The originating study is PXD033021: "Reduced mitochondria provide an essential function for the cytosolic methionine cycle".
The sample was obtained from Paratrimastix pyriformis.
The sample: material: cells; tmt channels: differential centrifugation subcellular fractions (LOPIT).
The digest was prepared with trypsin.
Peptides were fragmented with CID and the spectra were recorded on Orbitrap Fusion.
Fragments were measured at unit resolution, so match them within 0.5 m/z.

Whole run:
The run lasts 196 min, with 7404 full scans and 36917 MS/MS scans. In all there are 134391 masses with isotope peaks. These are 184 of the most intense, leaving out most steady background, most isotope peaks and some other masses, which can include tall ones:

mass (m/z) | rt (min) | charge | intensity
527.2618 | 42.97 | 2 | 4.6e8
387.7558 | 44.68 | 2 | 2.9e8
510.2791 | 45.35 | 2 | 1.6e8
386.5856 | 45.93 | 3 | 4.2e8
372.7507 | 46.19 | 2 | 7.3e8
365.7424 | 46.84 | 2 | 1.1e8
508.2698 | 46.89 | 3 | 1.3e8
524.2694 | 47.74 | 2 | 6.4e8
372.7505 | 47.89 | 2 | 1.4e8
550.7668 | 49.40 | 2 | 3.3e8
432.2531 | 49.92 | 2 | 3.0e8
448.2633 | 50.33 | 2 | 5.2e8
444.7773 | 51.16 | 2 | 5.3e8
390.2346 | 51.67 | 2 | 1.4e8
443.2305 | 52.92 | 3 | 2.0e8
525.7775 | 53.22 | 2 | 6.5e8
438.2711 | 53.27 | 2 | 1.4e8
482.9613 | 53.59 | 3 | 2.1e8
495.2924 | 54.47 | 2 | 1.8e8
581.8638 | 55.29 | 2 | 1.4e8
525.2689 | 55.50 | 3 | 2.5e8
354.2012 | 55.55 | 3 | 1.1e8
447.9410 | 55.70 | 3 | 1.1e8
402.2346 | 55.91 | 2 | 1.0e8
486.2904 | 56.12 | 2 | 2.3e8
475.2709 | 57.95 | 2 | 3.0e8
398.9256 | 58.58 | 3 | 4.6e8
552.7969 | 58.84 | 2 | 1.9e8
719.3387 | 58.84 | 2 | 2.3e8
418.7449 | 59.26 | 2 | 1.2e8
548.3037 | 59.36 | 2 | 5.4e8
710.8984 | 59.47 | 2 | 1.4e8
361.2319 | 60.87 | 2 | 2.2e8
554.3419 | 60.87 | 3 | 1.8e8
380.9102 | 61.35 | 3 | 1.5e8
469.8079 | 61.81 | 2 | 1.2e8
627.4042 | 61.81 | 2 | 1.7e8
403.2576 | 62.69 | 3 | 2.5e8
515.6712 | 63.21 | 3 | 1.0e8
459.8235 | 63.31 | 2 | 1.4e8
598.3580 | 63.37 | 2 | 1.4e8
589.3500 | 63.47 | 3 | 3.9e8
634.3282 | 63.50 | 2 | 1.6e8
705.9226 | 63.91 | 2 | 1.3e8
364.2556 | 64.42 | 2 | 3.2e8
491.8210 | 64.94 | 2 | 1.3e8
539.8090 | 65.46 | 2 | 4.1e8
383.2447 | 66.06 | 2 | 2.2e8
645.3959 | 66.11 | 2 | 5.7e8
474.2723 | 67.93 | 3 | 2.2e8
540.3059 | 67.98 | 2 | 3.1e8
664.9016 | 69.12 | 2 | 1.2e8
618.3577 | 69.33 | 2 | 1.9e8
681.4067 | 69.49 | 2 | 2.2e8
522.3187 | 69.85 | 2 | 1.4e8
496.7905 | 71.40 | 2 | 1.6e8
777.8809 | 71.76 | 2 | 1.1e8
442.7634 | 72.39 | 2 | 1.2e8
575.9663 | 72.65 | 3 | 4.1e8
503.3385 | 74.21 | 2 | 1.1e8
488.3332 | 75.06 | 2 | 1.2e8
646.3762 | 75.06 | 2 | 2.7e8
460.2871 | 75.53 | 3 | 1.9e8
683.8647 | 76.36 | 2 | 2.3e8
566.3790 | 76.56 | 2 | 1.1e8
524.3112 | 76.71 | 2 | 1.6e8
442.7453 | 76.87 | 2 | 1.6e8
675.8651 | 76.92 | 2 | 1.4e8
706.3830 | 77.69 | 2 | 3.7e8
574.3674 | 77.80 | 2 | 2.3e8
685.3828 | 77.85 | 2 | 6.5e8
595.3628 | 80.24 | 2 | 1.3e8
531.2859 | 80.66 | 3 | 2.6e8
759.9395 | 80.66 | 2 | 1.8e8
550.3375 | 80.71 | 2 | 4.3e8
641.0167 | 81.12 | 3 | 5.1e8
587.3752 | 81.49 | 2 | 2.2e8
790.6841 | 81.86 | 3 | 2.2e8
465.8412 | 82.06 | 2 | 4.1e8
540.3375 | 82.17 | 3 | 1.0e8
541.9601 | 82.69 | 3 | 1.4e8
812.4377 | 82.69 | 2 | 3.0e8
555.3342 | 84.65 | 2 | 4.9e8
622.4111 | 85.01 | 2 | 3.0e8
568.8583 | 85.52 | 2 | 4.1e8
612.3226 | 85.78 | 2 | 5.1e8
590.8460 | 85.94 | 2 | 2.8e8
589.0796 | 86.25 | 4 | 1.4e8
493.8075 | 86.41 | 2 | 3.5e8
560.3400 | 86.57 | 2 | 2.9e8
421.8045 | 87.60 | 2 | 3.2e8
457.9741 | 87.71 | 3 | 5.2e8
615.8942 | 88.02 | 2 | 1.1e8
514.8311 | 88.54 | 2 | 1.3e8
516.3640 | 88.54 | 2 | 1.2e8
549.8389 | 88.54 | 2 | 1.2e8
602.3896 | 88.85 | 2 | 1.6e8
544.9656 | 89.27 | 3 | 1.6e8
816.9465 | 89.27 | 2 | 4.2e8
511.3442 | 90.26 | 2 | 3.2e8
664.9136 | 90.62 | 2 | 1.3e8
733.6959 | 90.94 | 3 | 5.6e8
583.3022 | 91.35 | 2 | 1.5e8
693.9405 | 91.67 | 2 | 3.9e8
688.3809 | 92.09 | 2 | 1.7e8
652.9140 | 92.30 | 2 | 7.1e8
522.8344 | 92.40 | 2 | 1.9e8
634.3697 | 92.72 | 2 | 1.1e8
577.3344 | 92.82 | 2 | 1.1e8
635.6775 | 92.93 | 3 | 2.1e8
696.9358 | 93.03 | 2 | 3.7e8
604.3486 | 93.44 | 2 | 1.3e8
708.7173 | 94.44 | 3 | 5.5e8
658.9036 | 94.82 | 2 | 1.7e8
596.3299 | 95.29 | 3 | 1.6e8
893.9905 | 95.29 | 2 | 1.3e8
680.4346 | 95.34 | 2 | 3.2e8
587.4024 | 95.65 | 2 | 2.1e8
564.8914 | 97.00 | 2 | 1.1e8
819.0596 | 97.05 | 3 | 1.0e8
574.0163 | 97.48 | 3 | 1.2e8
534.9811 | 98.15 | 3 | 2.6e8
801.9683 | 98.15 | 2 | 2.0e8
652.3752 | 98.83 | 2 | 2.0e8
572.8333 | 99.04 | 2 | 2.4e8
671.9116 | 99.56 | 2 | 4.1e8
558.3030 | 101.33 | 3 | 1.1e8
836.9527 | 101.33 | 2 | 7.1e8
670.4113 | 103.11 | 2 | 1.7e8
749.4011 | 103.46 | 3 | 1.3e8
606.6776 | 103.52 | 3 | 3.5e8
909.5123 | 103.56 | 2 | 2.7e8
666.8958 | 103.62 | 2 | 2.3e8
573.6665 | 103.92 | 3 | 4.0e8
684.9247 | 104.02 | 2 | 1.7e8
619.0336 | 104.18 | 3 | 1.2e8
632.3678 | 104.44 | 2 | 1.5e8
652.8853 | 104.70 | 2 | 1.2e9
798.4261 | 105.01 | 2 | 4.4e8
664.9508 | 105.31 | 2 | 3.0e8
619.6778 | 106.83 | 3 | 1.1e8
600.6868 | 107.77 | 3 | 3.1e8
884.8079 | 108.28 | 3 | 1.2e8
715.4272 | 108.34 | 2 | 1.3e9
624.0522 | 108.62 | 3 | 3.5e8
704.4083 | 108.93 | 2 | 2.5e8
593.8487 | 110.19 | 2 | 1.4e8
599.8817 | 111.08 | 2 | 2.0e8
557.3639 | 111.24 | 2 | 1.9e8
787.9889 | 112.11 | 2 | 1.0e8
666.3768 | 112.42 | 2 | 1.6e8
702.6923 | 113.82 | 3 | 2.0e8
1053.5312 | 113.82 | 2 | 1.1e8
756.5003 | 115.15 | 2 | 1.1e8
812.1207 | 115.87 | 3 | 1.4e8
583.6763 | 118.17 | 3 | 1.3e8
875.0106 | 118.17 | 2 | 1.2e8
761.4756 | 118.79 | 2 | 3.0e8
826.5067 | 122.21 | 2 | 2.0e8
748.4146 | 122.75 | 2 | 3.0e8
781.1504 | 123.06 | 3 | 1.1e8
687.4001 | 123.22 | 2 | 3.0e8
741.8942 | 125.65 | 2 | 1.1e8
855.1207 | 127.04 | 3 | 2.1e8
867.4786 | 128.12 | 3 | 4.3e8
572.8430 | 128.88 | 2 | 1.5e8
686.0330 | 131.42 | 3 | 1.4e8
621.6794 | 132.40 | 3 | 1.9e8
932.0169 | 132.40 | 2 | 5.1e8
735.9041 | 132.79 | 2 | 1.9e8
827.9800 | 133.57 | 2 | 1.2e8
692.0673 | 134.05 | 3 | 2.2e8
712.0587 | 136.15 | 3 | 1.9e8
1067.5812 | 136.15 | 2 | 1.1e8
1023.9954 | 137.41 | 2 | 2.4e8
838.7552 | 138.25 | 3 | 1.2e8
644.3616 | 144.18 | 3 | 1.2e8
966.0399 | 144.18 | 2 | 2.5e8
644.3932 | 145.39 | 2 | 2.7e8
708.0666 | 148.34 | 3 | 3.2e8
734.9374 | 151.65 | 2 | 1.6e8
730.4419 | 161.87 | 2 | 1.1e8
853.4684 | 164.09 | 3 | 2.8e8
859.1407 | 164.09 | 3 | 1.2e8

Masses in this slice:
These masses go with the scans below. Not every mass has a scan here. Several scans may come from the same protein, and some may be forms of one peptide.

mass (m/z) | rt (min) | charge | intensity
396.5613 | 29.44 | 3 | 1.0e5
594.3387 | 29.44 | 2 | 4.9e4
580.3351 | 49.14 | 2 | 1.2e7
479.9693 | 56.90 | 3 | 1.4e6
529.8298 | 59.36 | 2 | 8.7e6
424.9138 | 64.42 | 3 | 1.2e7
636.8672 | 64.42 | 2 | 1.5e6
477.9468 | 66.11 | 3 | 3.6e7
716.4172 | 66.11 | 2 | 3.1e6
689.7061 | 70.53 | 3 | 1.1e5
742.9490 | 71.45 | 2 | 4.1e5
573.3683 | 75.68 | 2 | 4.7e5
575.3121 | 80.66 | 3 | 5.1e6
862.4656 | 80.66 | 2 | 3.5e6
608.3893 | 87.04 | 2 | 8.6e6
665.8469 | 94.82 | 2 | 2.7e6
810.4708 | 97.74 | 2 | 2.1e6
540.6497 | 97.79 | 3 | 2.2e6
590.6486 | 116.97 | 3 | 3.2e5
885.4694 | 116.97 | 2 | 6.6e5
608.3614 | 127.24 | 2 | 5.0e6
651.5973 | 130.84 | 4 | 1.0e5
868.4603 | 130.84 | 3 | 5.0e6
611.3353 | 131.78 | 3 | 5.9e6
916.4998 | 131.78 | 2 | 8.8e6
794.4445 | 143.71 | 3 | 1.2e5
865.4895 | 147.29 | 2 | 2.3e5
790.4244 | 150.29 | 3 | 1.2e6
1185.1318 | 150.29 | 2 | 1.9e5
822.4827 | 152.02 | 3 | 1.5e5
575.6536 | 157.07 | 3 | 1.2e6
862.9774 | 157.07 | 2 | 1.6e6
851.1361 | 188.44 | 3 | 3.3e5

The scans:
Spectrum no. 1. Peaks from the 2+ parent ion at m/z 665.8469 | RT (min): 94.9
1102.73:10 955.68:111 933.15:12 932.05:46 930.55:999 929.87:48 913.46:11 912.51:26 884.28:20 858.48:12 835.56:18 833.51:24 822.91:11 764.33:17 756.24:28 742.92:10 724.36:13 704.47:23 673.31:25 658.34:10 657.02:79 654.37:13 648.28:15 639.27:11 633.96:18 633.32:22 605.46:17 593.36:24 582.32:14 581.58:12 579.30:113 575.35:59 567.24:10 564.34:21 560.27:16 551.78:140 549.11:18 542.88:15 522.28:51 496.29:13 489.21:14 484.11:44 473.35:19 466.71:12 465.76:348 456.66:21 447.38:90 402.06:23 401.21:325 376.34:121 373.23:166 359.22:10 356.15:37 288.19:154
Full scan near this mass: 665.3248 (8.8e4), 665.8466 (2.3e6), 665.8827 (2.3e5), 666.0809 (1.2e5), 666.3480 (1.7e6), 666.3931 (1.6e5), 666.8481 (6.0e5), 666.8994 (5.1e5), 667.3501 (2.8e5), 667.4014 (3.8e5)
Putative peptide: [+42.0106]-MNIPEEQAK[+229.1629]
Estimated probability: 99%
Competing matches: none close
Source protein: Autophagy-related protein 18 (PAPYR_7472, A0ABQ8UK71)
Peak labels:
* 288.19 = b2
* 373.23 = a3
* 376.34 = y1
* 401.21 = b3
* 402.06 = b3 13C
* 447.38 = y2
* 465.76 = y6^2
* 522.28 = y7^2
* 575.35 = y3
* 579.30 = y8^2
* 657.02 = precursor-H2O^2
* 704.47 = y4
* 756.24 = b6
* 833.51 = y5
* 912.51 = y6-H2O
* 913.46 = y6-H2O 13C
* 930.55 = y6

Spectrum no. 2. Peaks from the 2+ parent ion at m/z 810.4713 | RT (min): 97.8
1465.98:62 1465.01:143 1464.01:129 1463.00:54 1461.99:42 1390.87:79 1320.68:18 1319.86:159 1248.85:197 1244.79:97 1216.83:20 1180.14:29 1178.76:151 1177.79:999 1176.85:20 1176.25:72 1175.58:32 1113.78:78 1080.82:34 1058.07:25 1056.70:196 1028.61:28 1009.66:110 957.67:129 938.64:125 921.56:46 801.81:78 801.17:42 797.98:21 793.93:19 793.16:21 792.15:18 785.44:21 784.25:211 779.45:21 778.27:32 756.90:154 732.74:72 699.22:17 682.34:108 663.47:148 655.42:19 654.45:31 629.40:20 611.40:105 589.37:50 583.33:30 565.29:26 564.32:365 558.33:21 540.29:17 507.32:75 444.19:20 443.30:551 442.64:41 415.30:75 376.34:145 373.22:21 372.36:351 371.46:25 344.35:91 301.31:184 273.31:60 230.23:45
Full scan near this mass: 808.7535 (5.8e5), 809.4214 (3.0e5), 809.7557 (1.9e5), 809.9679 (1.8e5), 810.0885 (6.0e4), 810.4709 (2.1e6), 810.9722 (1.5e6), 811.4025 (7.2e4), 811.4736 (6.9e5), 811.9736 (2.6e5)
Putative peptide: [+229.1629]-AAAPAAQFVGMK[+229.1629]
Estimated probability: 99%
Competing matches: none close
Source protein: valine--tRNA ligase (PAPYR_5117, A0ABQ8UM49)
Peak labels:
* 273.31 = a1
* 301.31 = b1
* 344.35 = a2
* 372.36 = b2
* 373.22 = b2 13C
* 376.34 = y1
* 415.30 = a3
* 443.30 = b3
* 444.19 = b3 13C
* 507.32 = y2
* 564.32 = y3
* 565.29 = y3 13C
* 589.37 = y9^2
* 611.40 = b5
* 654.45 = a6
* 663.47 = y4
* 921.56 = y6-NH3
* 938.64 = y6
* 957.67 = b8
* 1009.66 = y7
* 1028.61 = a9
* 1056.70 = b9
* 1080.82 = y8
* 1113.78 = b10
* 1177.79 = y9
* 1178.76 = y9 13C
* 1216.83 = a11
* 1244.79 = b11
* 1248.85 = y10
* 1319.86 = y11
* 1320.68 = y11 13C

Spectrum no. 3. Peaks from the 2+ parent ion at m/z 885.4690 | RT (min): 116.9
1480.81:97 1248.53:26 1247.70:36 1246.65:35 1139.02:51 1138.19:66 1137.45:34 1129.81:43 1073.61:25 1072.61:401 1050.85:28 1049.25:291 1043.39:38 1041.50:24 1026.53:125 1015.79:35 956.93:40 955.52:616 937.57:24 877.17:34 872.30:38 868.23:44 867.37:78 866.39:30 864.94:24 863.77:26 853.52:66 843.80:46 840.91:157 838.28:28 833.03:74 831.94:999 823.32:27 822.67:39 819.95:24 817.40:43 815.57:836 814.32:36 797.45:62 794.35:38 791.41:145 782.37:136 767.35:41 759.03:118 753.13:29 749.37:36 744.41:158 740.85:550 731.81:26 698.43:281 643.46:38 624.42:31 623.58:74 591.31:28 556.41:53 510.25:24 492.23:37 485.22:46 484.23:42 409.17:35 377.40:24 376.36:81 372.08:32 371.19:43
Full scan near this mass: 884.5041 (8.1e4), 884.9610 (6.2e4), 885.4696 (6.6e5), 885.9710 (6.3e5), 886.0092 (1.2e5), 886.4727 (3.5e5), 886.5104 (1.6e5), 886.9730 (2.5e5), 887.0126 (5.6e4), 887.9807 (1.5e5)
Putative peptide: [+229.1629]-LAAASTAPC[+57.0215]PPDVTVA
Estimated probability: 90%
Competing matches: none close
Source protein: valine--tRNA ligase (PAPYR_5117, A0ABQ8UM49)
Peak labels:
* 371.19 = y4-H2O
* 485.22 = b3
* 556.41 = b4
* 643.46 = b5
* 698.43 = y7
* 744.41 = b6
* 797.45 = b7-H2O
* 815.57 = b7
* 937.57 = y9-H2O
* 955.52 = y9
* 1026.53 = y10
* 1072.61 = b9
* 1073.61 = b9 13C
* 1480.81 = b13

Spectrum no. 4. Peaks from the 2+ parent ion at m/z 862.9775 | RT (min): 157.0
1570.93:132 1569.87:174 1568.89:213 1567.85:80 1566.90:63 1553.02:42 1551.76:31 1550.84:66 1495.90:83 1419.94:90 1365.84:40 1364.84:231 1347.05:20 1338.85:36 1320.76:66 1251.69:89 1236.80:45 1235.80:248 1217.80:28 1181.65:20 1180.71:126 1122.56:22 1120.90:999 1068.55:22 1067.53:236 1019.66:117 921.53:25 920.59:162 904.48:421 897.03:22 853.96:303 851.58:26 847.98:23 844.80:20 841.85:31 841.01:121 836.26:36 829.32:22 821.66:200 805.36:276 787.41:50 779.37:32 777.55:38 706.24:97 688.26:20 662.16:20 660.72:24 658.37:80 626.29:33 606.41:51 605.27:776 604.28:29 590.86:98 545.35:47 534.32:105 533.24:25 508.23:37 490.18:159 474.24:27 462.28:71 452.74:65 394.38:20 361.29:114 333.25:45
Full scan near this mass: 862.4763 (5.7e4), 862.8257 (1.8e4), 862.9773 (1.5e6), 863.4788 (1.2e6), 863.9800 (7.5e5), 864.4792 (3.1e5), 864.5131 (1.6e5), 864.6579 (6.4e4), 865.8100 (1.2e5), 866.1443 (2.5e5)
Putative peptide: [+229.1629]-MEDTVVYLASVLR
Estimated probability: 99%
Competing matches: none close
Source protein: valine--tRNA ligase (PAPYR_5117, A0ABQ8UM49)
Peak labels:
* 333.25 = a1
* 361.29 = b1
* 462.28 = a2
* 474.24 = y4
* 490.18 = b2
* 545.35 = y5
* 605.27 = b3
* 606.41 = b3 13C
* 658.37 = y6
* 688.26 = b4-H2O
* 706.24 = b4
* 777.55 = a5
* 787.41 = b5-H2O
* 805.36 = b5
* 821.66 = y7
* 853.96 = precursor-H2O^2
* 904.48 = b6
* 920.59 = y8
* 921.53 = y8 13C
* 1019.66 = y9
* 1067.53 = b7
* 1068.55 = b7 13C
* 1120.90 = y10
* 1180.71 = b8
* 1181.65 = b8 13C
* 1217.80 = y11-H2O
* 1235.80 = y11
* 1236.80 = y11 13C
* 1251.69 = b9
* 1320.76 = b10-H2O
* 1338.85 = b10
* 1364.84 = y12
* 1365.84 = y12 13C
* 1419.94 = b11-H2O
* 1550.84 = b12
* 1551.76 = b12 13C

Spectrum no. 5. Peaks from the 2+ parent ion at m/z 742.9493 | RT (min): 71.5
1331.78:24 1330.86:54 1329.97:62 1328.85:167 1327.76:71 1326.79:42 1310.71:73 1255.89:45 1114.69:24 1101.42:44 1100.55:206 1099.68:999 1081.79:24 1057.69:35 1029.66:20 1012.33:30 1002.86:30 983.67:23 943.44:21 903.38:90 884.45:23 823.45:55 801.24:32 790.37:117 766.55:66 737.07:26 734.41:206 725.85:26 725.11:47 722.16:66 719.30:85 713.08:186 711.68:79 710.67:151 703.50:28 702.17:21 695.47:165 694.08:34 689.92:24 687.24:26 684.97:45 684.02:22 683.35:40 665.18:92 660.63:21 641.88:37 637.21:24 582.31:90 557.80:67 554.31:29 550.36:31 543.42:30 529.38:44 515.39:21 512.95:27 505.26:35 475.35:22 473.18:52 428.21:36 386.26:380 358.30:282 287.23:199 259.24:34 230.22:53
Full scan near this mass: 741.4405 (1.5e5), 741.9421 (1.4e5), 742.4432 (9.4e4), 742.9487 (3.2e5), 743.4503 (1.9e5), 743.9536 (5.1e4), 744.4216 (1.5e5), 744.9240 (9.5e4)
Putative peptide: [+229.1629]-GVPVLAGPHGPVR
Estimated probability: 99%
Competing matches: none close
Source protein: valine--tRNA ligase (PAPYR_5117, A0ABQ8UM49)
Peak labels:
* 259.24 = a1
* 287.23 = b1
* 358.30 = a2
* 386.26 = b2
* 428.21 = y4
* 550.36 = y11^2
* 554.31 = a4
* 582.31 = b4
* 695.47 = b5
* 719.30 = y7
* 766.55 = b6
* 790.37 = y8
* 823.45 = b7
* 903.38 = y9
* 1029.66 = a9
* 1057.69 = b9
* 1099.68 = y11
* 1100.55 = y11 13C
* 1114.69 = b10
* 1310.71 = b12

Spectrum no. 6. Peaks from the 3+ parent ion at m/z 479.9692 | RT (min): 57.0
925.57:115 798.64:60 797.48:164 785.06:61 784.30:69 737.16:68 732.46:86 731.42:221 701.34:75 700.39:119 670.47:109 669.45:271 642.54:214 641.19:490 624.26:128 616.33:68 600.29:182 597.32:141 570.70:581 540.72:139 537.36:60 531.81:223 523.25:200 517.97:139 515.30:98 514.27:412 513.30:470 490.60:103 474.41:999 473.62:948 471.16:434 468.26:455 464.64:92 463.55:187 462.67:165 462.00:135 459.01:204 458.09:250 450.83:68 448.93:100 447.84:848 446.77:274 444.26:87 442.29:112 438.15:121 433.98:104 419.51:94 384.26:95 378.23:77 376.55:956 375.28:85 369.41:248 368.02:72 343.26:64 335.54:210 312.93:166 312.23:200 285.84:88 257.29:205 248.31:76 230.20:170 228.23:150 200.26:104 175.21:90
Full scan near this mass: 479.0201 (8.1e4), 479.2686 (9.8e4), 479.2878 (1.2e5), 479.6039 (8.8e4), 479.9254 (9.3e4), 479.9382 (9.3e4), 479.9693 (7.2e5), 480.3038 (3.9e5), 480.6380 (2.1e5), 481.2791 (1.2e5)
Putative peptide: [+229.1629]-LVQVQQHK[+229.1629]
Estimated probability: 90%
Competing matches: none close
Source protein: Uncharacterized protein (PAPYR_5148, A0ABQ8UIM6)
Peak labels:
* 257.29 = y2^2 or y4^3
* 335.54 = b4^2
* 343.26 = b1
* 376.55 = y1
* 442.29 = b2
* 463.55 = b6^2
* 474.41 = precursor-H2O^3
* 513.30 = y2
* 531.81 = b7^2
* 641.19 = y3
* 669.45 = b4
* 670.47 = b4 13C
* 797.48 = b5
* 798.64 = b5 13C
* 925.57 = b6

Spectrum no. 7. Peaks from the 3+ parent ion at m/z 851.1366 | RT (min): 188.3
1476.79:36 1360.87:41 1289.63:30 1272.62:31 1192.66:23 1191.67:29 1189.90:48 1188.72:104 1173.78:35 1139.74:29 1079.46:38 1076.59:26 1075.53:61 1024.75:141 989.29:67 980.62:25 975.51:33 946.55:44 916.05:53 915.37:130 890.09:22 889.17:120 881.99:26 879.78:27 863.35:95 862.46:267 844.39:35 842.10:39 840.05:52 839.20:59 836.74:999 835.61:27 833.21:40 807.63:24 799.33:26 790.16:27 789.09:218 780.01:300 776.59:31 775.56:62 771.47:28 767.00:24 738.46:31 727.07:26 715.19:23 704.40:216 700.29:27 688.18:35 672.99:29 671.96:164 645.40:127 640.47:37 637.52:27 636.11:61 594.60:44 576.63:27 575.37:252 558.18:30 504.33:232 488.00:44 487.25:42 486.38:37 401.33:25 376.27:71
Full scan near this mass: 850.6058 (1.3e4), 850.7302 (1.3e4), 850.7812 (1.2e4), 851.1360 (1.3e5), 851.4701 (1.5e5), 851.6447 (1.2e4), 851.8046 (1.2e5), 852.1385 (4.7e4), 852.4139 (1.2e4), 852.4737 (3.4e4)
Putative peptide: [+229.1629]-VLEEFVELTADTISAEAQK[+229.1629]
Estimated probability: 99%
Competing matches: none close
Source protein: ARM repeat superfamily protein (PAPYR_868, A0ABQ8UY07)
Peak labels:
* 376.27 = y1
* 486.38 = y2-H2O
* 504.33 = y2
* 575.37 = y3
* 645.40 = b9^2
* 671.96 = b10-H2O^2
* 704.40 = y4
* 738.46 = b11^2
* 775.56 = y5
* 776.59 = y5 13C
* 780.01 = b12-H2O^2
* 789.09 = b12^2
* 836.74 = b13-H2O^2
* 862.46 = y6
* 863.35 = y6 13C
* 889.17 = b14^2
* 915.37 = b15-H2O^2
* 946.55 = b6
* 975.51 = y7
* 1024.75 = b17^2
* 1075.53 = b7
* 1188.72 = b8
* 1189.90 = b8 13C
* 1191.67 = y9
* 1192.66 = y9 13C
* 1289.63 = b9
* 1360.87 = b10
* 1476.79 = y12

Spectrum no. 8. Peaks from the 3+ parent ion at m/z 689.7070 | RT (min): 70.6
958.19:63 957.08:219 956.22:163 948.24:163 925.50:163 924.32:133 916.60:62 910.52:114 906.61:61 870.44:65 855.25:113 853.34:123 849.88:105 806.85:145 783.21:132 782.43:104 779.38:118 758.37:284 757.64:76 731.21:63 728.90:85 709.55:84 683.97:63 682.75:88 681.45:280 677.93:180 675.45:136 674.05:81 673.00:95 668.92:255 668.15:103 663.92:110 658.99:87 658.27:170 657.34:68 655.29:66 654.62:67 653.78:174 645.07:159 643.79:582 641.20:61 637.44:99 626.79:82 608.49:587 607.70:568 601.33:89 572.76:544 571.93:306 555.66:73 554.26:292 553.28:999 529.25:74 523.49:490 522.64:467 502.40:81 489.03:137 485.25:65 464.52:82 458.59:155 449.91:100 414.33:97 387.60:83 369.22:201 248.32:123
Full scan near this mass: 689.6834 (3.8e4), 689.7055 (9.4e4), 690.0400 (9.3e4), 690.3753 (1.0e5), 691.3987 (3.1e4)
Putative peptide: [+229.1629]-SATPSATAAGVAATQPSPPR
Estimated probability: 90%
Competing matches: none close
Source protein: Autophagy-related protein 18 (PAPYR_7472, A0ABQ8UK71)
Peak labels:
* 369.22 = y3
* 522.64 = b10^2
* 553.28 = y5
* 554.26 = y5 13C
* 572.76 = b11^2
* 607.70 = b12^2
* 643.79 = b13^2
* 655.29 = b5-H2O
* 681.45 = y6
* 782.43 = y7
* 849.88 = b17^2
* 853.34 = y8
* 906.61 = y9-H2O
* 916.60 = b8
* 924.32 = y9

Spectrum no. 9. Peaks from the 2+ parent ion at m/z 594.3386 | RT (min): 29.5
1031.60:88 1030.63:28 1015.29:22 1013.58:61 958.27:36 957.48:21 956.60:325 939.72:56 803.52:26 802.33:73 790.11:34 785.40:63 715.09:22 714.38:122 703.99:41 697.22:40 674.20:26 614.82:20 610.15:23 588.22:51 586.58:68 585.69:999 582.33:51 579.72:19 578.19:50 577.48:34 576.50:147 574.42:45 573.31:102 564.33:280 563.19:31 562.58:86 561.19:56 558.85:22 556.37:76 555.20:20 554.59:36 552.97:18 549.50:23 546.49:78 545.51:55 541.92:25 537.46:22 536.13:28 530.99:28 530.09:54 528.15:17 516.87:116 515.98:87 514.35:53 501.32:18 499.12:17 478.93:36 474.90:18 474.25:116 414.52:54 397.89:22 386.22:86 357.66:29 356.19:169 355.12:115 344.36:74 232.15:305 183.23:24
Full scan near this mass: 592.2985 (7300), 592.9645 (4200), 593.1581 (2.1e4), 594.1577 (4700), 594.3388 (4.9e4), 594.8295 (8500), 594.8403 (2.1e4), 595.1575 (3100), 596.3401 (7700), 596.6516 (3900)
Putative peptide: [+229.1629]-RQAEIEGR
Estimated probability: 85%
Competing matches: other (confidence 15%)
Source protein: Uncharacterized protein (PAPYR_5148, A0ABQ8UIM6)
Peak labels:
* 232.15 = y2
* 386.22 = b1
* 474.25 = y4
* 514.35 = b2
* 585.69 = precursor-H2O^2
* 714.38 = b4
* 785.40 = y7-NH3
* 802.33 = y7
* 803.52 = y7 13C
* 956.60 = b6
* 957.48 = b6 13C
* 1013.58 = b7

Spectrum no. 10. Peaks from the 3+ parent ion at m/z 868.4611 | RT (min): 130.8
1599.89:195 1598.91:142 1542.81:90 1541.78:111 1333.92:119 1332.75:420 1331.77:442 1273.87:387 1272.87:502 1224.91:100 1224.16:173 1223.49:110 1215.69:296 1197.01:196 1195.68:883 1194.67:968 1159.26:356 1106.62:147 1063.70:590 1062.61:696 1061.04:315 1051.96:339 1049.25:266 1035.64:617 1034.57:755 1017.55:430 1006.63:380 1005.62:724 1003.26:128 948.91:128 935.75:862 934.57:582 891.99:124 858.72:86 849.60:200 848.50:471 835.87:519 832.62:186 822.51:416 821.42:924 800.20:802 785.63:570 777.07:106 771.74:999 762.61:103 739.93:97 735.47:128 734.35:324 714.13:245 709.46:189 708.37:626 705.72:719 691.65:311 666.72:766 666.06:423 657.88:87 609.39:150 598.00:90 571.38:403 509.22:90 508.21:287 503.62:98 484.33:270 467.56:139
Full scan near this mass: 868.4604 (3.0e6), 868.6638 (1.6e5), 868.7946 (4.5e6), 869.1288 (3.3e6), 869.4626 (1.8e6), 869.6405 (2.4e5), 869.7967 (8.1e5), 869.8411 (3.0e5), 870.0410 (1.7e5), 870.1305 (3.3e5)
Putative peptide: [+229.1629]-YDTVIIAGPIHC[+57.0215]WNYSPVLR
Estimated probability: 99%
Competing matches: none close
Source protein: Flavodoxin-like domain-containing protein (PAPYR_5731, A0ABQ8UH26)
Peak labels:
* 484.33 = y4
* 508.21 = b2
* 509.22 = b2 13C
* 571.38 = y5
* 598.00 = y9^2
* 609.39 = b3
* 666.72 = y10^2
* 705.72 = b11^2
* 708.37 = b4
* 709.46 = b4 13C
* 714.13 = y11-H2O^2
* 734.35 = y6
* 735.47 = y6 13C
* 762.61 = y12-H2O^2
* 771.74 = y12^2
* 785.63 = b12^2
* 800.20 = y13^2
* 821.42 = b5
* 822.51 = b5 13C
* 835.87 = y14^2
* 848.50 = y7
* 849.60 = y7 13C
* 891.99 = y15^2
* 934.57 = b6
* 935.75 = b14^2
* 948.91 = y16^2
* 1005.62 = b7
* 1006.63 = b7 13C
* 1034.57 = y8
* 1035.64 = y8 13C
* 1062.61 = b8
* 1063.70 = b8 13C
* 1194.67 = y9
* 1195.68 = y9 13C
* 1272.87 = b10
* 1273.87 = b10 13C
* 1331.77 = y10
* 1332.75 = y10 13C
* 1541.78 = y12
* 1542.81 = y12 13C
* 1598.91 = y13

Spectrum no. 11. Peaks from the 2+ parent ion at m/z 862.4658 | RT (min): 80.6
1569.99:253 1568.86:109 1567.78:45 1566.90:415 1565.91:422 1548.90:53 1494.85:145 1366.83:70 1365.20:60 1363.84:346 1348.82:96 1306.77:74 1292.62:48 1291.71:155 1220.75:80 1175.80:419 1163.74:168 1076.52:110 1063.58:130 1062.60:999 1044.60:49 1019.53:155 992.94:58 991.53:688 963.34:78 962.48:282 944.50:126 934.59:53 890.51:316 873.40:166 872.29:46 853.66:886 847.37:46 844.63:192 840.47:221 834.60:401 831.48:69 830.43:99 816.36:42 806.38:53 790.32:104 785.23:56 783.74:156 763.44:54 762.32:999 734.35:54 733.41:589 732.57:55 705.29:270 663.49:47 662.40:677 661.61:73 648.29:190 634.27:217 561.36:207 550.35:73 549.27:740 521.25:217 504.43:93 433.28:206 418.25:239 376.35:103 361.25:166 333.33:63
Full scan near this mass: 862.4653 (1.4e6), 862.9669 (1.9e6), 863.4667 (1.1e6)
Putative peptide: [+229.1629]-MGMIATQGGSGAGK[+229.1629]
Estimated probability: 99%
Competing matches: none close
Source protein: Flavodoxin-like domain-containing protein (PAPYR_5731, A0ABQ8UH26)
Peak labels:
* 333.33 = a1
* 361.25 = b1
* 376.35 = y1
* 418.25 = b2
* 433.28 = y2
* 504.43 = y3
* 521.25 = a3
* 549.27 = b3
* 550.35 = b3 13C
* 561.36 = y4
* 648.29 = y5
* 662.40 = b4
* 663.49 = b4 13C
* 705.29 = y6 or a5
* 733.41 = b5
* 734.35 = b5 13C
* 762.32 = y7
* 763.44 = y7 13C
* 806.38 = a6
* 816.36 = b6-H2O
* 834.60 = b6
* 853.66 = precursor-H2O^2
* 873.40 = y8-NH3
* 890.51 = y8
* 934.59 = a7
* 944.50 = b7-H2O
* 962.48 = b7
* 963.34 = b7 13C
* 991.53 = y9
* 1019.53 = b8
* 1044.60 = y10-H2O
* 1062.60 = y10
* 1063.58 = y10 13C
* 1076.52 = b9
* 1163.74 = b10
* 1175.80 = y11
* 1220.75 = b11
* 1291.71 = b12
* 1292.62 = b12 13C
* 1306.77 = y12
* 1348.82 = b13
* 1363.84 = y13

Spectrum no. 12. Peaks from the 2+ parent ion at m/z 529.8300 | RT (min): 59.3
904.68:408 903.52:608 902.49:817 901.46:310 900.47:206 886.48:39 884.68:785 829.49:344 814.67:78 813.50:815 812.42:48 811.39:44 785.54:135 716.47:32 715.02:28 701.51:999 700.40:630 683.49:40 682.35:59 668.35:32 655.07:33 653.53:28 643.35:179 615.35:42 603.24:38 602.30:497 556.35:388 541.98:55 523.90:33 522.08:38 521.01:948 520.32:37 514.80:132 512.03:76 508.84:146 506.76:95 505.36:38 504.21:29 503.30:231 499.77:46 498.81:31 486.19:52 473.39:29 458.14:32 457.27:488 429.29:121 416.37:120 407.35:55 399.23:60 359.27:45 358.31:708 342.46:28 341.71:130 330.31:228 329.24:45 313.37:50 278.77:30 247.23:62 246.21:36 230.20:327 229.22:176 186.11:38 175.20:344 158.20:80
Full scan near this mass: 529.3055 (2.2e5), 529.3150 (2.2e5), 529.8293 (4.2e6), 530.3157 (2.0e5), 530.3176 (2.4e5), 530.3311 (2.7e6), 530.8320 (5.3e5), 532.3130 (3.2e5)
Putative peptide: [+229.1629]-QVVSGLAR
Estimated probability: 99%
Competing matches: none close
Source protein: valine--tRNA ligase (PAPYR_5117, A0ABQ8UM49)
Peak labels:
* 175.20 = y1
* 229.22 = y2-NH3
* 246.21 = y2
* 330.31 = a1
* 358.31 = b1
* 359.27 = y3
* 399.23 = y4-NH3
* 416.37 = y4
* 429.29 = a2
* 457.27 = b2
* 458.14 = b2 13C
* 486.19 = y5-NH3
* 503.30 = y5
* 504.21 = y5 13C
* 521.01 = precursor-H2O^2
* 556.35 = b3
* 602.30 = y6
* 603.24 = y6 13C
* 643.35 = b4
* 682.35 = b5-H2O
* 700.40 = b5
* 701.51 = y7
* 785.54 = a6
* 813.50 = b6
* 814.67 = b6 13C
* 884.68 = b7

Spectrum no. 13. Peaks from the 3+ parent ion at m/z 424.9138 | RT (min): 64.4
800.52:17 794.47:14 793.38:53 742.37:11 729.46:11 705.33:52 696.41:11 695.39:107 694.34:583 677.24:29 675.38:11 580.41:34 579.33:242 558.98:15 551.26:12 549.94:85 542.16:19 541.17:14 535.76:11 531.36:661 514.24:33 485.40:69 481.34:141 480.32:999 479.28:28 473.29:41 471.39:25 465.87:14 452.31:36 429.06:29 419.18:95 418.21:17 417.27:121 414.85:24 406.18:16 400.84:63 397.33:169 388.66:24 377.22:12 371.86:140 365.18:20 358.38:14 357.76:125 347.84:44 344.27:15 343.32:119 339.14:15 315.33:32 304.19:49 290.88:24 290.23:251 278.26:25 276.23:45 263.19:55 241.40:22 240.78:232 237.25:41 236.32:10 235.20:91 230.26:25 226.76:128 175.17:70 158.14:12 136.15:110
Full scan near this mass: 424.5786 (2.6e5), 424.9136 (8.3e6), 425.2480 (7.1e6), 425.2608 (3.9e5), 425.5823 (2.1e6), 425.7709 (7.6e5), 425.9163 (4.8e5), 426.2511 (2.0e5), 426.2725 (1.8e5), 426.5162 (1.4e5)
Putative peptide: [+229.1629]-IHVYNLER
Estimated probability: 99%
Competing matches: none close
Source protein: Autophagy-related protein 18 (PAPYR_7472, A0ABQ8UK71)
Peak labels:
* 136.15 = imm. Y
* 175.17 = y1
* 240.78 = b2^2
* 290.23 = b3^2
* 304.19 = y2
* 315.33 = a1
* 343.32 = b1
* 347.84 = y5^2
* 371.86 = b4^2
* 397.33 = y6^2
* 417.27 = y3
* 418.21 = y3 13C
* 419.18 = precursor-H2O^3
* 452.31 = a2
* 480.32 = b2
* 481.34 = b2 13C
* 485.40 = b6^2
* 531.36 = y4
* 549.94 = b7^2
* 579.33 = b3
* 580.41 = b3 13C
* 694.34 = y5
* 695.39 = y5 13C
* 793.38 = y6
* 794.47 = y6 13C

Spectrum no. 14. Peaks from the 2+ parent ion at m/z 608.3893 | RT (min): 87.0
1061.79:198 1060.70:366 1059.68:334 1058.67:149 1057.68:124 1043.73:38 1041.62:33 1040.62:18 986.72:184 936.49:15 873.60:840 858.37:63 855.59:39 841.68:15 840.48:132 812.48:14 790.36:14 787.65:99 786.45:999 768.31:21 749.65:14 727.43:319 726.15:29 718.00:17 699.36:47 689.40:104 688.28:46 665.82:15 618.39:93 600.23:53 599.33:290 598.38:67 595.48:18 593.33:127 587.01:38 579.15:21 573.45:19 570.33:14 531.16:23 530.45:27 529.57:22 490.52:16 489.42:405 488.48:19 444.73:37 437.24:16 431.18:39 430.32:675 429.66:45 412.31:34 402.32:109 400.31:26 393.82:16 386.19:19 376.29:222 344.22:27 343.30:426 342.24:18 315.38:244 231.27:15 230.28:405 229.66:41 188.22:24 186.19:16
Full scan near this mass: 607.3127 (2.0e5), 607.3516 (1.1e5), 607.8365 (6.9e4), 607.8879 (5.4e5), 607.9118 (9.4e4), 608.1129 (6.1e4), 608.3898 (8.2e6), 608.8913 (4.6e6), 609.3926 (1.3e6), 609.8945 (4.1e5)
Putative peptide: [+229.1629]-LSPAELK[+229.1629]
Estimated probability: 99%
Competing matches: none close
Source protein: valine--tRNA ligase (PAPYR_5117, A0ABQ8UM49)
Peak labels:
* 315.38 = a1
* 343.30 = b1
* 376.29 = y1
* 402.32 = a2
* 412.31 = b2-H2O
* 430.32 = b2
* 431.18 = b2 13C
* 489.42 = y2
* 490.52 = y2 13C
* 598.38 = b4
* 599.33 = precursor-H2O^2
* 618.39 = y3
* 689.40 = y4
* 699.36 = a5
* 727.43 = b5
* 786.45 = y5
* 787.65 = y5 13C
* 840.48 = b6
* 841.68 = b6 13C
* 855.59 = y6-H2O
* 873.60 = y6

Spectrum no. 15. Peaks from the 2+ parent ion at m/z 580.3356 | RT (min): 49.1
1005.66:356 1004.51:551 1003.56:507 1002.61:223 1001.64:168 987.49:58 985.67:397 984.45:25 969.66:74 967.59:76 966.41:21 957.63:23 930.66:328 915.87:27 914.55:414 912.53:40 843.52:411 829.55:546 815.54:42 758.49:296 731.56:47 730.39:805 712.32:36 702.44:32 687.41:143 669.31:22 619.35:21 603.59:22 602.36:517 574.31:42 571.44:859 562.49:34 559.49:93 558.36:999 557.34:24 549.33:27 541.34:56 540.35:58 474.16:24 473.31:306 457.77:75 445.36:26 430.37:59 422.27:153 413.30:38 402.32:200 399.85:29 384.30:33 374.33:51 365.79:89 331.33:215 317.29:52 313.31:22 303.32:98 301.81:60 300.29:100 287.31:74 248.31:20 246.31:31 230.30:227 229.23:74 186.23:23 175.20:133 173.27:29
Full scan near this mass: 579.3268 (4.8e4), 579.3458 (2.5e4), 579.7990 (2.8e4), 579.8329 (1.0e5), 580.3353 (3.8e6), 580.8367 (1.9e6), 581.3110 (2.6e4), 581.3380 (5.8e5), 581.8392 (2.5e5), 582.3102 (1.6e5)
Putative peptide: [+229.1629]-TAAEQIAAR
Estimated probability: 99%
Competing matches: none close
Source protein: valine--tRNA ligase (PAPYR_5117, A0ABQ8UM49)
Peak labels:
* 175.20 = y1
* 229.23 = y2-NH3
* 246.31 = y2
* 300.29 = y3-NH3
* 303.32 = a1
* 317.29 = y3
* 331.33 = b1
* 374.33 = a2
* 384.30 = b2-H2O
* 402.32 = b2
* 413.30 = y4-NH3
* 430.37 = y4
* 445.36 = a3
* 473.31 = b3
* 474.16 = b3 13C
* 540.35 = y5-H2O
* 558.36 = y5
* 559.49 = y5 13C
* 571.44 = precursor-H2O^2
* 602.36 = b4
* 669.31 = y6-H2O
* 687.41 = y6
* 702.44 = a5
* 730.39 = b5
* 731.56 = b5 13C
* 758.49 = y7
* 815.54 = a6
* 829.55 = y8
* 843.52 = b6
* 914.55 = b7
* 957.63 = a8
* 967.59 = b8-H2O
* 985.67 = b8

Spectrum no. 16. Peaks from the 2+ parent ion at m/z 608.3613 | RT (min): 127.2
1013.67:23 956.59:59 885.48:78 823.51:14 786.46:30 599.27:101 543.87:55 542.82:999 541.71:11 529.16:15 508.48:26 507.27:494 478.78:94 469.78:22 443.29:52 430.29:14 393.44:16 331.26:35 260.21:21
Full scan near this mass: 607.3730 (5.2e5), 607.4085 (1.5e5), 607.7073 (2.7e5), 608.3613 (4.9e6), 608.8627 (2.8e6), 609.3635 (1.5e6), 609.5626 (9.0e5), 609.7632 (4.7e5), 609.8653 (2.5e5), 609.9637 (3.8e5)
Putative peptide: [+229.1629]-TVVEQVAGAL
Estimated probability: 90%
Competing matches: none close
Source protein: Flavodoxin-like domain-containing protein (PAPYR_5731, A0ABQ8UH26)
Peak labels:
* 260.21 = y3
* 599.27 = precursor-H2O^2
* 956.59 = b7
* 1013.67 = b8

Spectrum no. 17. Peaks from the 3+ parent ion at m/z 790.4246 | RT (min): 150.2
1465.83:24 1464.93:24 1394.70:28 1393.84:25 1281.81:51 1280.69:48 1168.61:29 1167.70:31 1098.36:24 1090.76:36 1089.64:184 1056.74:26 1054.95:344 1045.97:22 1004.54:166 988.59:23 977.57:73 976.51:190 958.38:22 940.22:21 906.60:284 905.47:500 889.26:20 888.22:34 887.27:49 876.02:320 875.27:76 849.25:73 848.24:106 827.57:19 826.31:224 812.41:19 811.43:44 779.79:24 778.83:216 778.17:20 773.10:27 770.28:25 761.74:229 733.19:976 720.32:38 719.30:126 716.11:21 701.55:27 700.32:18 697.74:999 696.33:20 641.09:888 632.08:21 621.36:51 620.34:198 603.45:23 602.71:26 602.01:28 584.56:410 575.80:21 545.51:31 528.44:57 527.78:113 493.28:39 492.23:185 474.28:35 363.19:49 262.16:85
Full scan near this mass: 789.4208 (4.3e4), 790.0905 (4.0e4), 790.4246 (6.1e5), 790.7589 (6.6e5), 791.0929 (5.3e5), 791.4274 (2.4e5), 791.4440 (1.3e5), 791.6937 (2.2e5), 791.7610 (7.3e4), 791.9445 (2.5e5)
Putative peptide: [+229.1629]-AYYALNELLLAGEVQETSR
Estimated probability: 99%
Competing matches: none close
Source protein: AP complex subunit sigma (PAPYR_9224, A0ABQ9YMP2)
Peak labels:
* 262.16 = y2
* 363.19 = y3
* 474.28 = y4-H2O
* 492.23 = y4
* 493.28 = y4 13C
* 527.78 = b7^2
* 545.51 = y10^2
* 584.56 = b8^2
* 602.01 = y11^2
* 620.34 = y5
* 621.36 = y5 13C
* 632.08 = b9-H2O^2
* 641.09 = b9^2
* 697.74 = b10^2
* 719.30 = y6
* 720.32 = y6 13C
* 733.19 = b11^2
* 761.74 = b12^2
* 811.43 = b5
* 812.41 = b5 13C
* 826.31 = b13^2
* 905.47 = y8
* 906.60 = y8 13C
* 976.51 = y9
* 977.57 = y9 13C
* 1054.95 = b17^2
* 1089.64 = y10
* 1090.76 = y10 13C
* 1167.70 = b8
* 1280.69 = b9
* 1393.84 = b10
* 1464.93 = b11
* 1465.83 = b11 13C

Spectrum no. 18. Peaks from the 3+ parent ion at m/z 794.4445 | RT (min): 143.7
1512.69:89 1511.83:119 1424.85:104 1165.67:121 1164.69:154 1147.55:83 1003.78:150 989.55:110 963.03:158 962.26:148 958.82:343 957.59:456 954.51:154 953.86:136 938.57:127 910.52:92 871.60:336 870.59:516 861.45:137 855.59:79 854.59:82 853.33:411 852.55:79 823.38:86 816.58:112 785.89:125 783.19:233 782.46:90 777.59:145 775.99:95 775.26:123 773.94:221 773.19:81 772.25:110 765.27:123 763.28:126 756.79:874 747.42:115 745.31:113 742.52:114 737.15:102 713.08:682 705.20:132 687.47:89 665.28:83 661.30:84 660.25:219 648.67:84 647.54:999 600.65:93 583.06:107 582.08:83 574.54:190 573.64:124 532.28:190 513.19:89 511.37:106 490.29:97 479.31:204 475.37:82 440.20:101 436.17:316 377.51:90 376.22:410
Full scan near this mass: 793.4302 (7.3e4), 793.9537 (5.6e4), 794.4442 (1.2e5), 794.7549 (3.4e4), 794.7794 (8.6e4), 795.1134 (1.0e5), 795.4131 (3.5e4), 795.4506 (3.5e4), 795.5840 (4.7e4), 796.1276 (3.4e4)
Putative peptide: [+229.1629]-SGTSIC[+57.0215]DLTFLSPIQGVK[+229.1629]
Estimated probability: 99%
Competing matches: none close
Source protein: Autophagy-related protein 18 (PAPYR_7472, A0ABQ8UK71)
Peak labels:
* 376.22 = y1
* 436.17 = y6^2
* 475.37 = y2
* 479.31 = y7^2
* 532.28 = y3
* 583.06 = b9^2
* 647.54 = b10-H2O^2
* 660.25 = y4 or y10^2
* 713.08 = b11^2
* 747.42 = b12-H2O^2
* 756.79 = b12^2
* 773.94 = y12^2
* 861.45 = b14^2
* 870.59 = y6
* 871.60 = y6 13C
* 910.52 = y14^2
* 953.86 = b16^2 or y15^2
* 957.59 = y7
* 1003.78 = b17^2
* 1164.69 = b9
* 1165.67 = b9 13C
* 1424.85 = b11
* 1511.83 = b12
* 1512.69 = b12 13C

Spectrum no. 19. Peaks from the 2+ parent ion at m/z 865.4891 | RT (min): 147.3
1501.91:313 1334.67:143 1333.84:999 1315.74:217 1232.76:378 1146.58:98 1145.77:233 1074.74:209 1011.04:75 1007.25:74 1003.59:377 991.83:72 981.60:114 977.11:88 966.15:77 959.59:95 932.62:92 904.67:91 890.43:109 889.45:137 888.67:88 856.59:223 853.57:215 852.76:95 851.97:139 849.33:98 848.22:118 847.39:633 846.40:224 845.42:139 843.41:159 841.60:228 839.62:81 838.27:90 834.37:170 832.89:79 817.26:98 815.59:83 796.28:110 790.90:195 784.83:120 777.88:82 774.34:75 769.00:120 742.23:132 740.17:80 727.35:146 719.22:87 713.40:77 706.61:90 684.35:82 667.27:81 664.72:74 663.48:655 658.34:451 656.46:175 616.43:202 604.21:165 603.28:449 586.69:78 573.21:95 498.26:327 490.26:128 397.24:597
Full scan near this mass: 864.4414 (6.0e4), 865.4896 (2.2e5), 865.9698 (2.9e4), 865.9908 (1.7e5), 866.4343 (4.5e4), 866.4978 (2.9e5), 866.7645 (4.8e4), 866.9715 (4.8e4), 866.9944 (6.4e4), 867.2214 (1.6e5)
Putative peptide: [+229.1629]-QFASNLIAASTPAPL
Estimated probability: 99%
Competing matches: none close
Source protein: Flavodoxin-like domain-containing protein (PAPYR_5731, A0ABQ8UH26)
Peak labels:
* 397.24 = y4
* 498.26 = y5
* 656.46 = y7
* 663.48 = b4
* 727.35 = y8
* 856.59 = precursor-H2O^2
* 1003.59 = b7
* 1074.74 = b8
* 1145.77 = b9
* 1146.58 = b9 13C
* 1232.76 = b10
* 1315.74 = b11-H2O
* 1333.84 = b11
* 1334.67 = b11 13C
* 1501.91 = b13

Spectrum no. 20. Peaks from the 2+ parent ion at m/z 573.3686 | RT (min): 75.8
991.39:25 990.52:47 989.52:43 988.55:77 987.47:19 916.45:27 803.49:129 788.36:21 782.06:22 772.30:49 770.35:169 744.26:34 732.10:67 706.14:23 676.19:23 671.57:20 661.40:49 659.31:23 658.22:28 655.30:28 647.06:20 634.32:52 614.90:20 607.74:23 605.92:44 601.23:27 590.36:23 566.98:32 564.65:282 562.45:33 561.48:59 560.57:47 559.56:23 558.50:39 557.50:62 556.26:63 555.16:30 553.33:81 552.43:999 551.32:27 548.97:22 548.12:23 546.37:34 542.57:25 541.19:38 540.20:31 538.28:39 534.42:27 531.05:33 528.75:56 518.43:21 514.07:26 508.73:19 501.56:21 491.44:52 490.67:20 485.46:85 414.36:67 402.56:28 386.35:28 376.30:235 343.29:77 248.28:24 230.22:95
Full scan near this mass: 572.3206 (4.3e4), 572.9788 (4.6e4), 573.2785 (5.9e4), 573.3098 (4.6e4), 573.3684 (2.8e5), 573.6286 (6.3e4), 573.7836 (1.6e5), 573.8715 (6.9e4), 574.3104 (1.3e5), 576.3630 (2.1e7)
Putative peptide: [+229.1629]-ALAAVDK[+229.1629]
Estimated probability: 55%
Competing matches: [+229.1629]-LAAAVDK[+229.1629] (confidence 5%); other (confidence 40%)
These differ by one swap of neighbours.
Source protein: valine--tRNA ligase (PAPYR_5117, A0ABQ8UM49), if the peptide is right
Peak labels, assuming the first:
* 376.30 = y1
* 386.35 = a2
* 414.36 = b2
* 485.46 = b3
* 491.44 = y2
* 538.28 = b4-H2O
* 556.26 = b4
* 564.65 = precursor-H2O^2
* 590.36 = y3
* 655.30 = b5
* 661.40 = y4
* 770.35 = b6

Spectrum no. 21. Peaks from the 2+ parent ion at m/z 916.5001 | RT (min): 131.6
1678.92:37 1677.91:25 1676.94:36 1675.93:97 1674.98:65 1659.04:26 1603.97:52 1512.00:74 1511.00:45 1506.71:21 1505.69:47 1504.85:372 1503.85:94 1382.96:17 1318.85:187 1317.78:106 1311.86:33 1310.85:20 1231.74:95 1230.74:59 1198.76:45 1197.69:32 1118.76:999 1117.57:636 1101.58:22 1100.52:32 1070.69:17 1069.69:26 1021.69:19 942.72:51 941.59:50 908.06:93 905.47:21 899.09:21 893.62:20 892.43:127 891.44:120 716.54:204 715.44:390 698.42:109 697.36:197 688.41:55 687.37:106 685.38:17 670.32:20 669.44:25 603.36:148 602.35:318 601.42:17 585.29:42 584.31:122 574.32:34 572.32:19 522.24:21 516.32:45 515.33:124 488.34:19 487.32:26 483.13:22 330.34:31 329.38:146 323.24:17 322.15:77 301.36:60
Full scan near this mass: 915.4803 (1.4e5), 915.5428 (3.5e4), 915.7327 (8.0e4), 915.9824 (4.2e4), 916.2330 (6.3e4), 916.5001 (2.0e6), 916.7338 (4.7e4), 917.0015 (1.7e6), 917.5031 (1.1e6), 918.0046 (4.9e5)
Putative peptide: [+229.1629]-VWSIPEGAQIAEFR
Estimated probability: 99%
Competing matches: none close
Source protein: Autophagy-related protein 18 (PAPYR_7472, A0ABQ8UK71)
Peak labels:
* 301.36 = a1
* 322.15 = y2
* 329.38 = b1
* 487.32 = a2
* 515.33 = b2
* 516.32 = b2 13C
* 522.24 = y4
* 574.32 = a3
* 584.31 = b3-H2O
* 602.35 = b3
* 603.36 = b3 13C
* 687.37 = a4
* 697.36 = b4-H2O
* 698.42 = b4-H2O 13C
* 715.44 = b4
* 716.54 = b4 13C
* 891.44 = y8
* 941.59 = b6
* 1069.69 = b8
* 1070.69 = b8 13C
* 1100.52 = y10-NH3
* 1101.58 = y10-NH3 13C
* 1117.57 = y10
* 1197.69 = b9
* 1230.74 = y11
* 1317.78 = y12
* 1503.85 = y13
* 1511.00 = b12

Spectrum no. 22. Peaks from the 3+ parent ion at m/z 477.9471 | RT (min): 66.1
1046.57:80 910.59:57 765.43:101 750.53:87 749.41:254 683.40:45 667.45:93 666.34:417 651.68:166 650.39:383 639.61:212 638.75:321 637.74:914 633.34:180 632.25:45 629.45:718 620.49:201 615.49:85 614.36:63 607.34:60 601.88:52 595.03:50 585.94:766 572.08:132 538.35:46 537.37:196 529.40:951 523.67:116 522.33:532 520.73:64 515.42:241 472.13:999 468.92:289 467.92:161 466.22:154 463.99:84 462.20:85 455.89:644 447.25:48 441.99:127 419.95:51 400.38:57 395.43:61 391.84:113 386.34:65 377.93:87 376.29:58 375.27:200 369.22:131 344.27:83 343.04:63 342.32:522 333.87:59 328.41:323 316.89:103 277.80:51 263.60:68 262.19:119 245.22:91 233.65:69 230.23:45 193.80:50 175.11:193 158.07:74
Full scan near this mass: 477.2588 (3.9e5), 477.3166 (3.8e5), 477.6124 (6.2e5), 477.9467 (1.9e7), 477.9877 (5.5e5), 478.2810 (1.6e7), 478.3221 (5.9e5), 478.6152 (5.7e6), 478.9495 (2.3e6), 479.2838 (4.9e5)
Putative peptide: [+229.1629]-RPAEVQFLSR
Estimated probability: 99%
Competing matches: none close
Source protein: Flavodoxin-like domain-containing protein (PAPYR_5731, A0ABQ8UH26)
Peak labels:
* 158.07 = y1-NH3
* 175.11 = y1
* 193.80 = b1^2
* 245.22 = y2-NH3
* 262.19 = y2
* 277.80 = b3^2
* 316.89 = y5-H2O^2
* 342.32 = b4^2
* 375.27 = y3
* 376.29 = y3 13C
* 386.34 = b1
* 391.84 = b5^2
* 455.89 = b6^2
* 466.22 = y8-H2O^2 or b2-NH3
* 472.13 = precursor-H2O^3
* 522.33 = y4
* 523.67 = y9^2
* 529.40 = b7^2
* 537.37 = b3-NH3
* 538.35 = b3-NH3 13C
* 585.94 = b8^2
* 620.49 = b9-H2O^2
* 629.45 = b9^2
* 633.34 = y5-NH3
* 650.39 = y5
* 683.40 = b4
* 749.41 = y6
* 750.53 = y6 13C
* 765.43 = b5-NH3
* 910.59 = b6
* 1046.57 = y9

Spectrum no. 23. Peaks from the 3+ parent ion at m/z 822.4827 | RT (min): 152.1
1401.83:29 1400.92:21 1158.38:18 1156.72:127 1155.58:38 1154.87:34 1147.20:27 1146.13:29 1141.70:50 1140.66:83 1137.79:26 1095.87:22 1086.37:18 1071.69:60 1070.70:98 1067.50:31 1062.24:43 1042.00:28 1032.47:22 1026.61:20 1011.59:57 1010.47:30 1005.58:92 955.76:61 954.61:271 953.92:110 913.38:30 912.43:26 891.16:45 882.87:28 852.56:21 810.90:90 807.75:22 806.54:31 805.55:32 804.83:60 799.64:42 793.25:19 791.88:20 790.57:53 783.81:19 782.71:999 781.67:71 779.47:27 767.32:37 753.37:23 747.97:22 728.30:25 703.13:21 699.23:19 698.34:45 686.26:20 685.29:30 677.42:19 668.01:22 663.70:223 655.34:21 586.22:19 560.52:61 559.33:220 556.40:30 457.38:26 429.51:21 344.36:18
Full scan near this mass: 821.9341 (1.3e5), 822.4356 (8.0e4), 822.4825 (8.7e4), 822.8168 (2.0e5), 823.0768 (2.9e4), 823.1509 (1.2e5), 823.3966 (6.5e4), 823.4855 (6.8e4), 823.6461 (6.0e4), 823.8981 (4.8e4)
Putative peptide: [+229.1629]-NIVENLVEVRPSLVDLLGTR
Estimated probability: 99%
Competing matches: none close
Source protein: ARM repeat superfamily protein (PAPYR_868, A0ABQ8UY07)
Peak labels:
* 457.38 = b2
* 556.40 = b3
* 559.33 = y5
* 560.52 = y5 13C
* 663.70 = y12^2
* 685.29 = b4
* 698.34 = b10^2
* 790.57 = b12^2
* 891.16 = y16^2
* 912.43 = b6
* 953.92 = b15^2
* 1011.59 = b7
* 1070.70 = y10
* 1071.69 = y10 13C
* 1095.87 = b18^2
* 1140.66 = b8
* 1141.70 = b8 13C
* 1146.13 = b19^2

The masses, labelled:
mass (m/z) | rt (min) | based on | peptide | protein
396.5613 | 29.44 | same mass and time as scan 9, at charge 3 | [+229.1629]-RQAEIEGR | Uncharacterized protein (A0ABQ8UIM6)
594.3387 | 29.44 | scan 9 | [+229.1629]-RQAEIEGR | Uncharacterized protein (A0ABQ8UIM6)
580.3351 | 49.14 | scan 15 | [+229.1629]-TAAEQIAAR | valine--tRNA ligase (A0ABQ8UM49)
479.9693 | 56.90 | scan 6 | [+229.1629]-LVQVQQHK[+229.1629] | Uncharacterized protein (A0ABQ8UIM6)
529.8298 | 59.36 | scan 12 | [+229.1629]-QVVSGLAR | valine--tRNA ligase (A0ABQ8UM49)
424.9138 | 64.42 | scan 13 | [+229.1629]-IHVYNLER | Autophagy-related protein 18 (A0ABQ8UK71)
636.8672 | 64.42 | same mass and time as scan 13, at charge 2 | [+229.1629]-IHVYNLER | Autophagy-related protein 18 (A0ABQ8UK71)
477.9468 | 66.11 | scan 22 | [+229.1629]-RPAEVQFLSR | Flavodoxin-like domain-containing protein (A0ABQ8UH26)
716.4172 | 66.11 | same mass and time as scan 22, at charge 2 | [+229.1629]-RPAEVQFLSR | Flavodoxin-like domain-containing protein (A0ABQ8UH26)
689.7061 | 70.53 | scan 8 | [+229.1629]-SATPSATAAGVAATQPSPPR | Autophagy-related protein 18 (A0ABQ8UK71)
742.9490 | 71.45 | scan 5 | [+229.1629]-GVPVLAGPHGPVR | valine--tRNA ligase (A0ABQ8UM49)
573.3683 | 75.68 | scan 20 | [+229.1629]-ALAAVDK[+229.1629] (uncertain) | valine--tRNA ligase (A0ABQ8UM49), if the peptide is right
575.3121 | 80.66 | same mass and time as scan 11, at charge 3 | [+229.1629]-MGMIATQGGSGAGK[+229.1629] | Flavodoxin-like domain-containing protein (A0ABQ8UH26)
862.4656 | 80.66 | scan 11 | [+229.1629]-MGMIATQGGSGAGK[+229.1629] | Flavodoxin-like domain-containing protein (A0ABQ8UH26)
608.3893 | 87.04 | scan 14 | [+229.1629]-LSPAELK[+229.1629] | valine--tRNA ligase (A0ABQ8UM49)
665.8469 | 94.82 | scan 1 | [+42.0106]-MNIPEEQAK[+229.1629] | Autophagy-related protein 18 (A0ABQ8UK71)
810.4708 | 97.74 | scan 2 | [+229.1629]-AAAPAAQFVGMK[+229.1629] | valine--tRNA ligase (A0ABQ8UM49)
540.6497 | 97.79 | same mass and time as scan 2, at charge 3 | [+229.1629]-AAAPAAQFVGMK[+229.1629] | valine--tRNA ligase (A0ABQ8UM49)
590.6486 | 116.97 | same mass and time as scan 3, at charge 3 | [+229.1629]-LAAASTAPC[+57.0215]PPDVTVA | valine--tRNA ligase (A0ABQ8UM49)
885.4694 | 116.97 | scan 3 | [+229.1629]-LAAASTAPC[+57.0215]PPDVTVA | valine--tRNA ligase (A0ABQ8UM49)
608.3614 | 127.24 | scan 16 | [+229.1629]-TVVEQVAGAL | Flavodoxin-like domain-containing protein (A0ABQ8UH26)
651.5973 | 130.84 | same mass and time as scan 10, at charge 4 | [+229.1629]-YDTVIIAGPIHC[+57.0215]WNYSPVLR | Flavodoxin-like domain-containing protein (A0ABQ8UH26)
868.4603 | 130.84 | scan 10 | [+229.1629]-YDTVIIAGPIHC[+57.0215]WNYSPVLR | Flavodoxin-like domain-containing protein (A0ABQ8UH26)
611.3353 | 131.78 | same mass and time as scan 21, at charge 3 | [+229.1629]-VWSIPEGAQIAEFR | Autophagy-related protein 18 (A0ABQ8UK71)
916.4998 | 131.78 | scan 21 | [+229.1629]-VWSIPEGAQIAEFR | Autophagy-related protein 18 (A0ABQ8UK71)
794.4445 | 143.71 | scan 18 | [+229.1629]-SGTSIC[+57.0215]DLTFLSPIQGVK[+229.1629] | Autophagy-related protein 18 (A0ABQ8UK71)
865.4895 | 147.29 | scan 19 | [+229.1629]-QFASNLIAASTPAPL | Flavodoxin-like domain-containing protein (A0ABQ8UH26)
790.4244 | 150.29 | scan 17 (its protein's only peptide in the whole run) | [+229.1629]-AYYALNELLLAGEVQETSR | AP complex subunit sigma (A0ABQ9YMP2) (rests on one peptide)
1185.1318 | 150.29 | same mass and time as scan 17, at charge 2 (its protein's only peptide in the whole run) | [+229.1629]-AYYALNELLLAGEVQETSR | AP complex subunit sigma (A0ABQ9YMP2) (rests on one peptide)
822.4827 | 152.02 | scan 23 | [+229.1629]-NIVENLVEVRPSLVDLLGTR | ARM repeat superfamily protein (A0ABQ8UY07)
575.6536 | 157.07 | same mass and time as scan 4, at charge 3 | [+229.1629]-MEDTVVYLASVLR | valine--tRNA ligase (A0ABQ8UM49)
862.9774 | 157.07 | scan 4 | [+229.1629]-MEDTVVYLASVLR | valine--tRNA ligase (A0ABQ8UM49)
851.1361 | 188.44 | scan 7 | [+229.1629]-VLEEFVELTADTISAEAQK[+229.1629] | ARM repeat superfamily protein (A0ABQ8UY07)

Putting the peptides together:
- Scans 1, 8, 13, 18 and 21: 5 peptides of Autophagy-related protein 18 (PAPYR_7472, A0ABQ8UK71). These scans cover residues 1-9, 87-104, 118-125, 195-214 and 249-262 of its 377 residues.
- Scans 2, 3, 4, 5, 12, 14 and 15: 7 peptides of valine--tRNA ligase (PAPYR_5117, A0ABQ8UM49). These scans cover residues 358-369, 733-739, 964-976, 1021-1036, 1085-1093, 1186-1193 and 1293-1305 of its 1315 residues. Scan 20 may belong here too.
- Scans 6 and 9: 2 peptides of Uncharacterized protein (PAPYR_5148, A0ABQ8UIM6). These scans cover residues 236-243 and 594-601 of its 656 residues.
- Scans 7 and 23: 2 peptides of ARM repeat superfamily protein (PAPYR_868, A0ABQ8UY07). These scans cover residues 246-265 and 561-579 of its 589 residues.
- Scans 10, 11, 16, 19 and 22: 5 peptides of Flavodoxin-like domain-containing protein (PAPYR_5731, A0ABQ8UH26). These scans cover residues 35-44, 93-112, 131-144 and 170-194 of its 209 residues.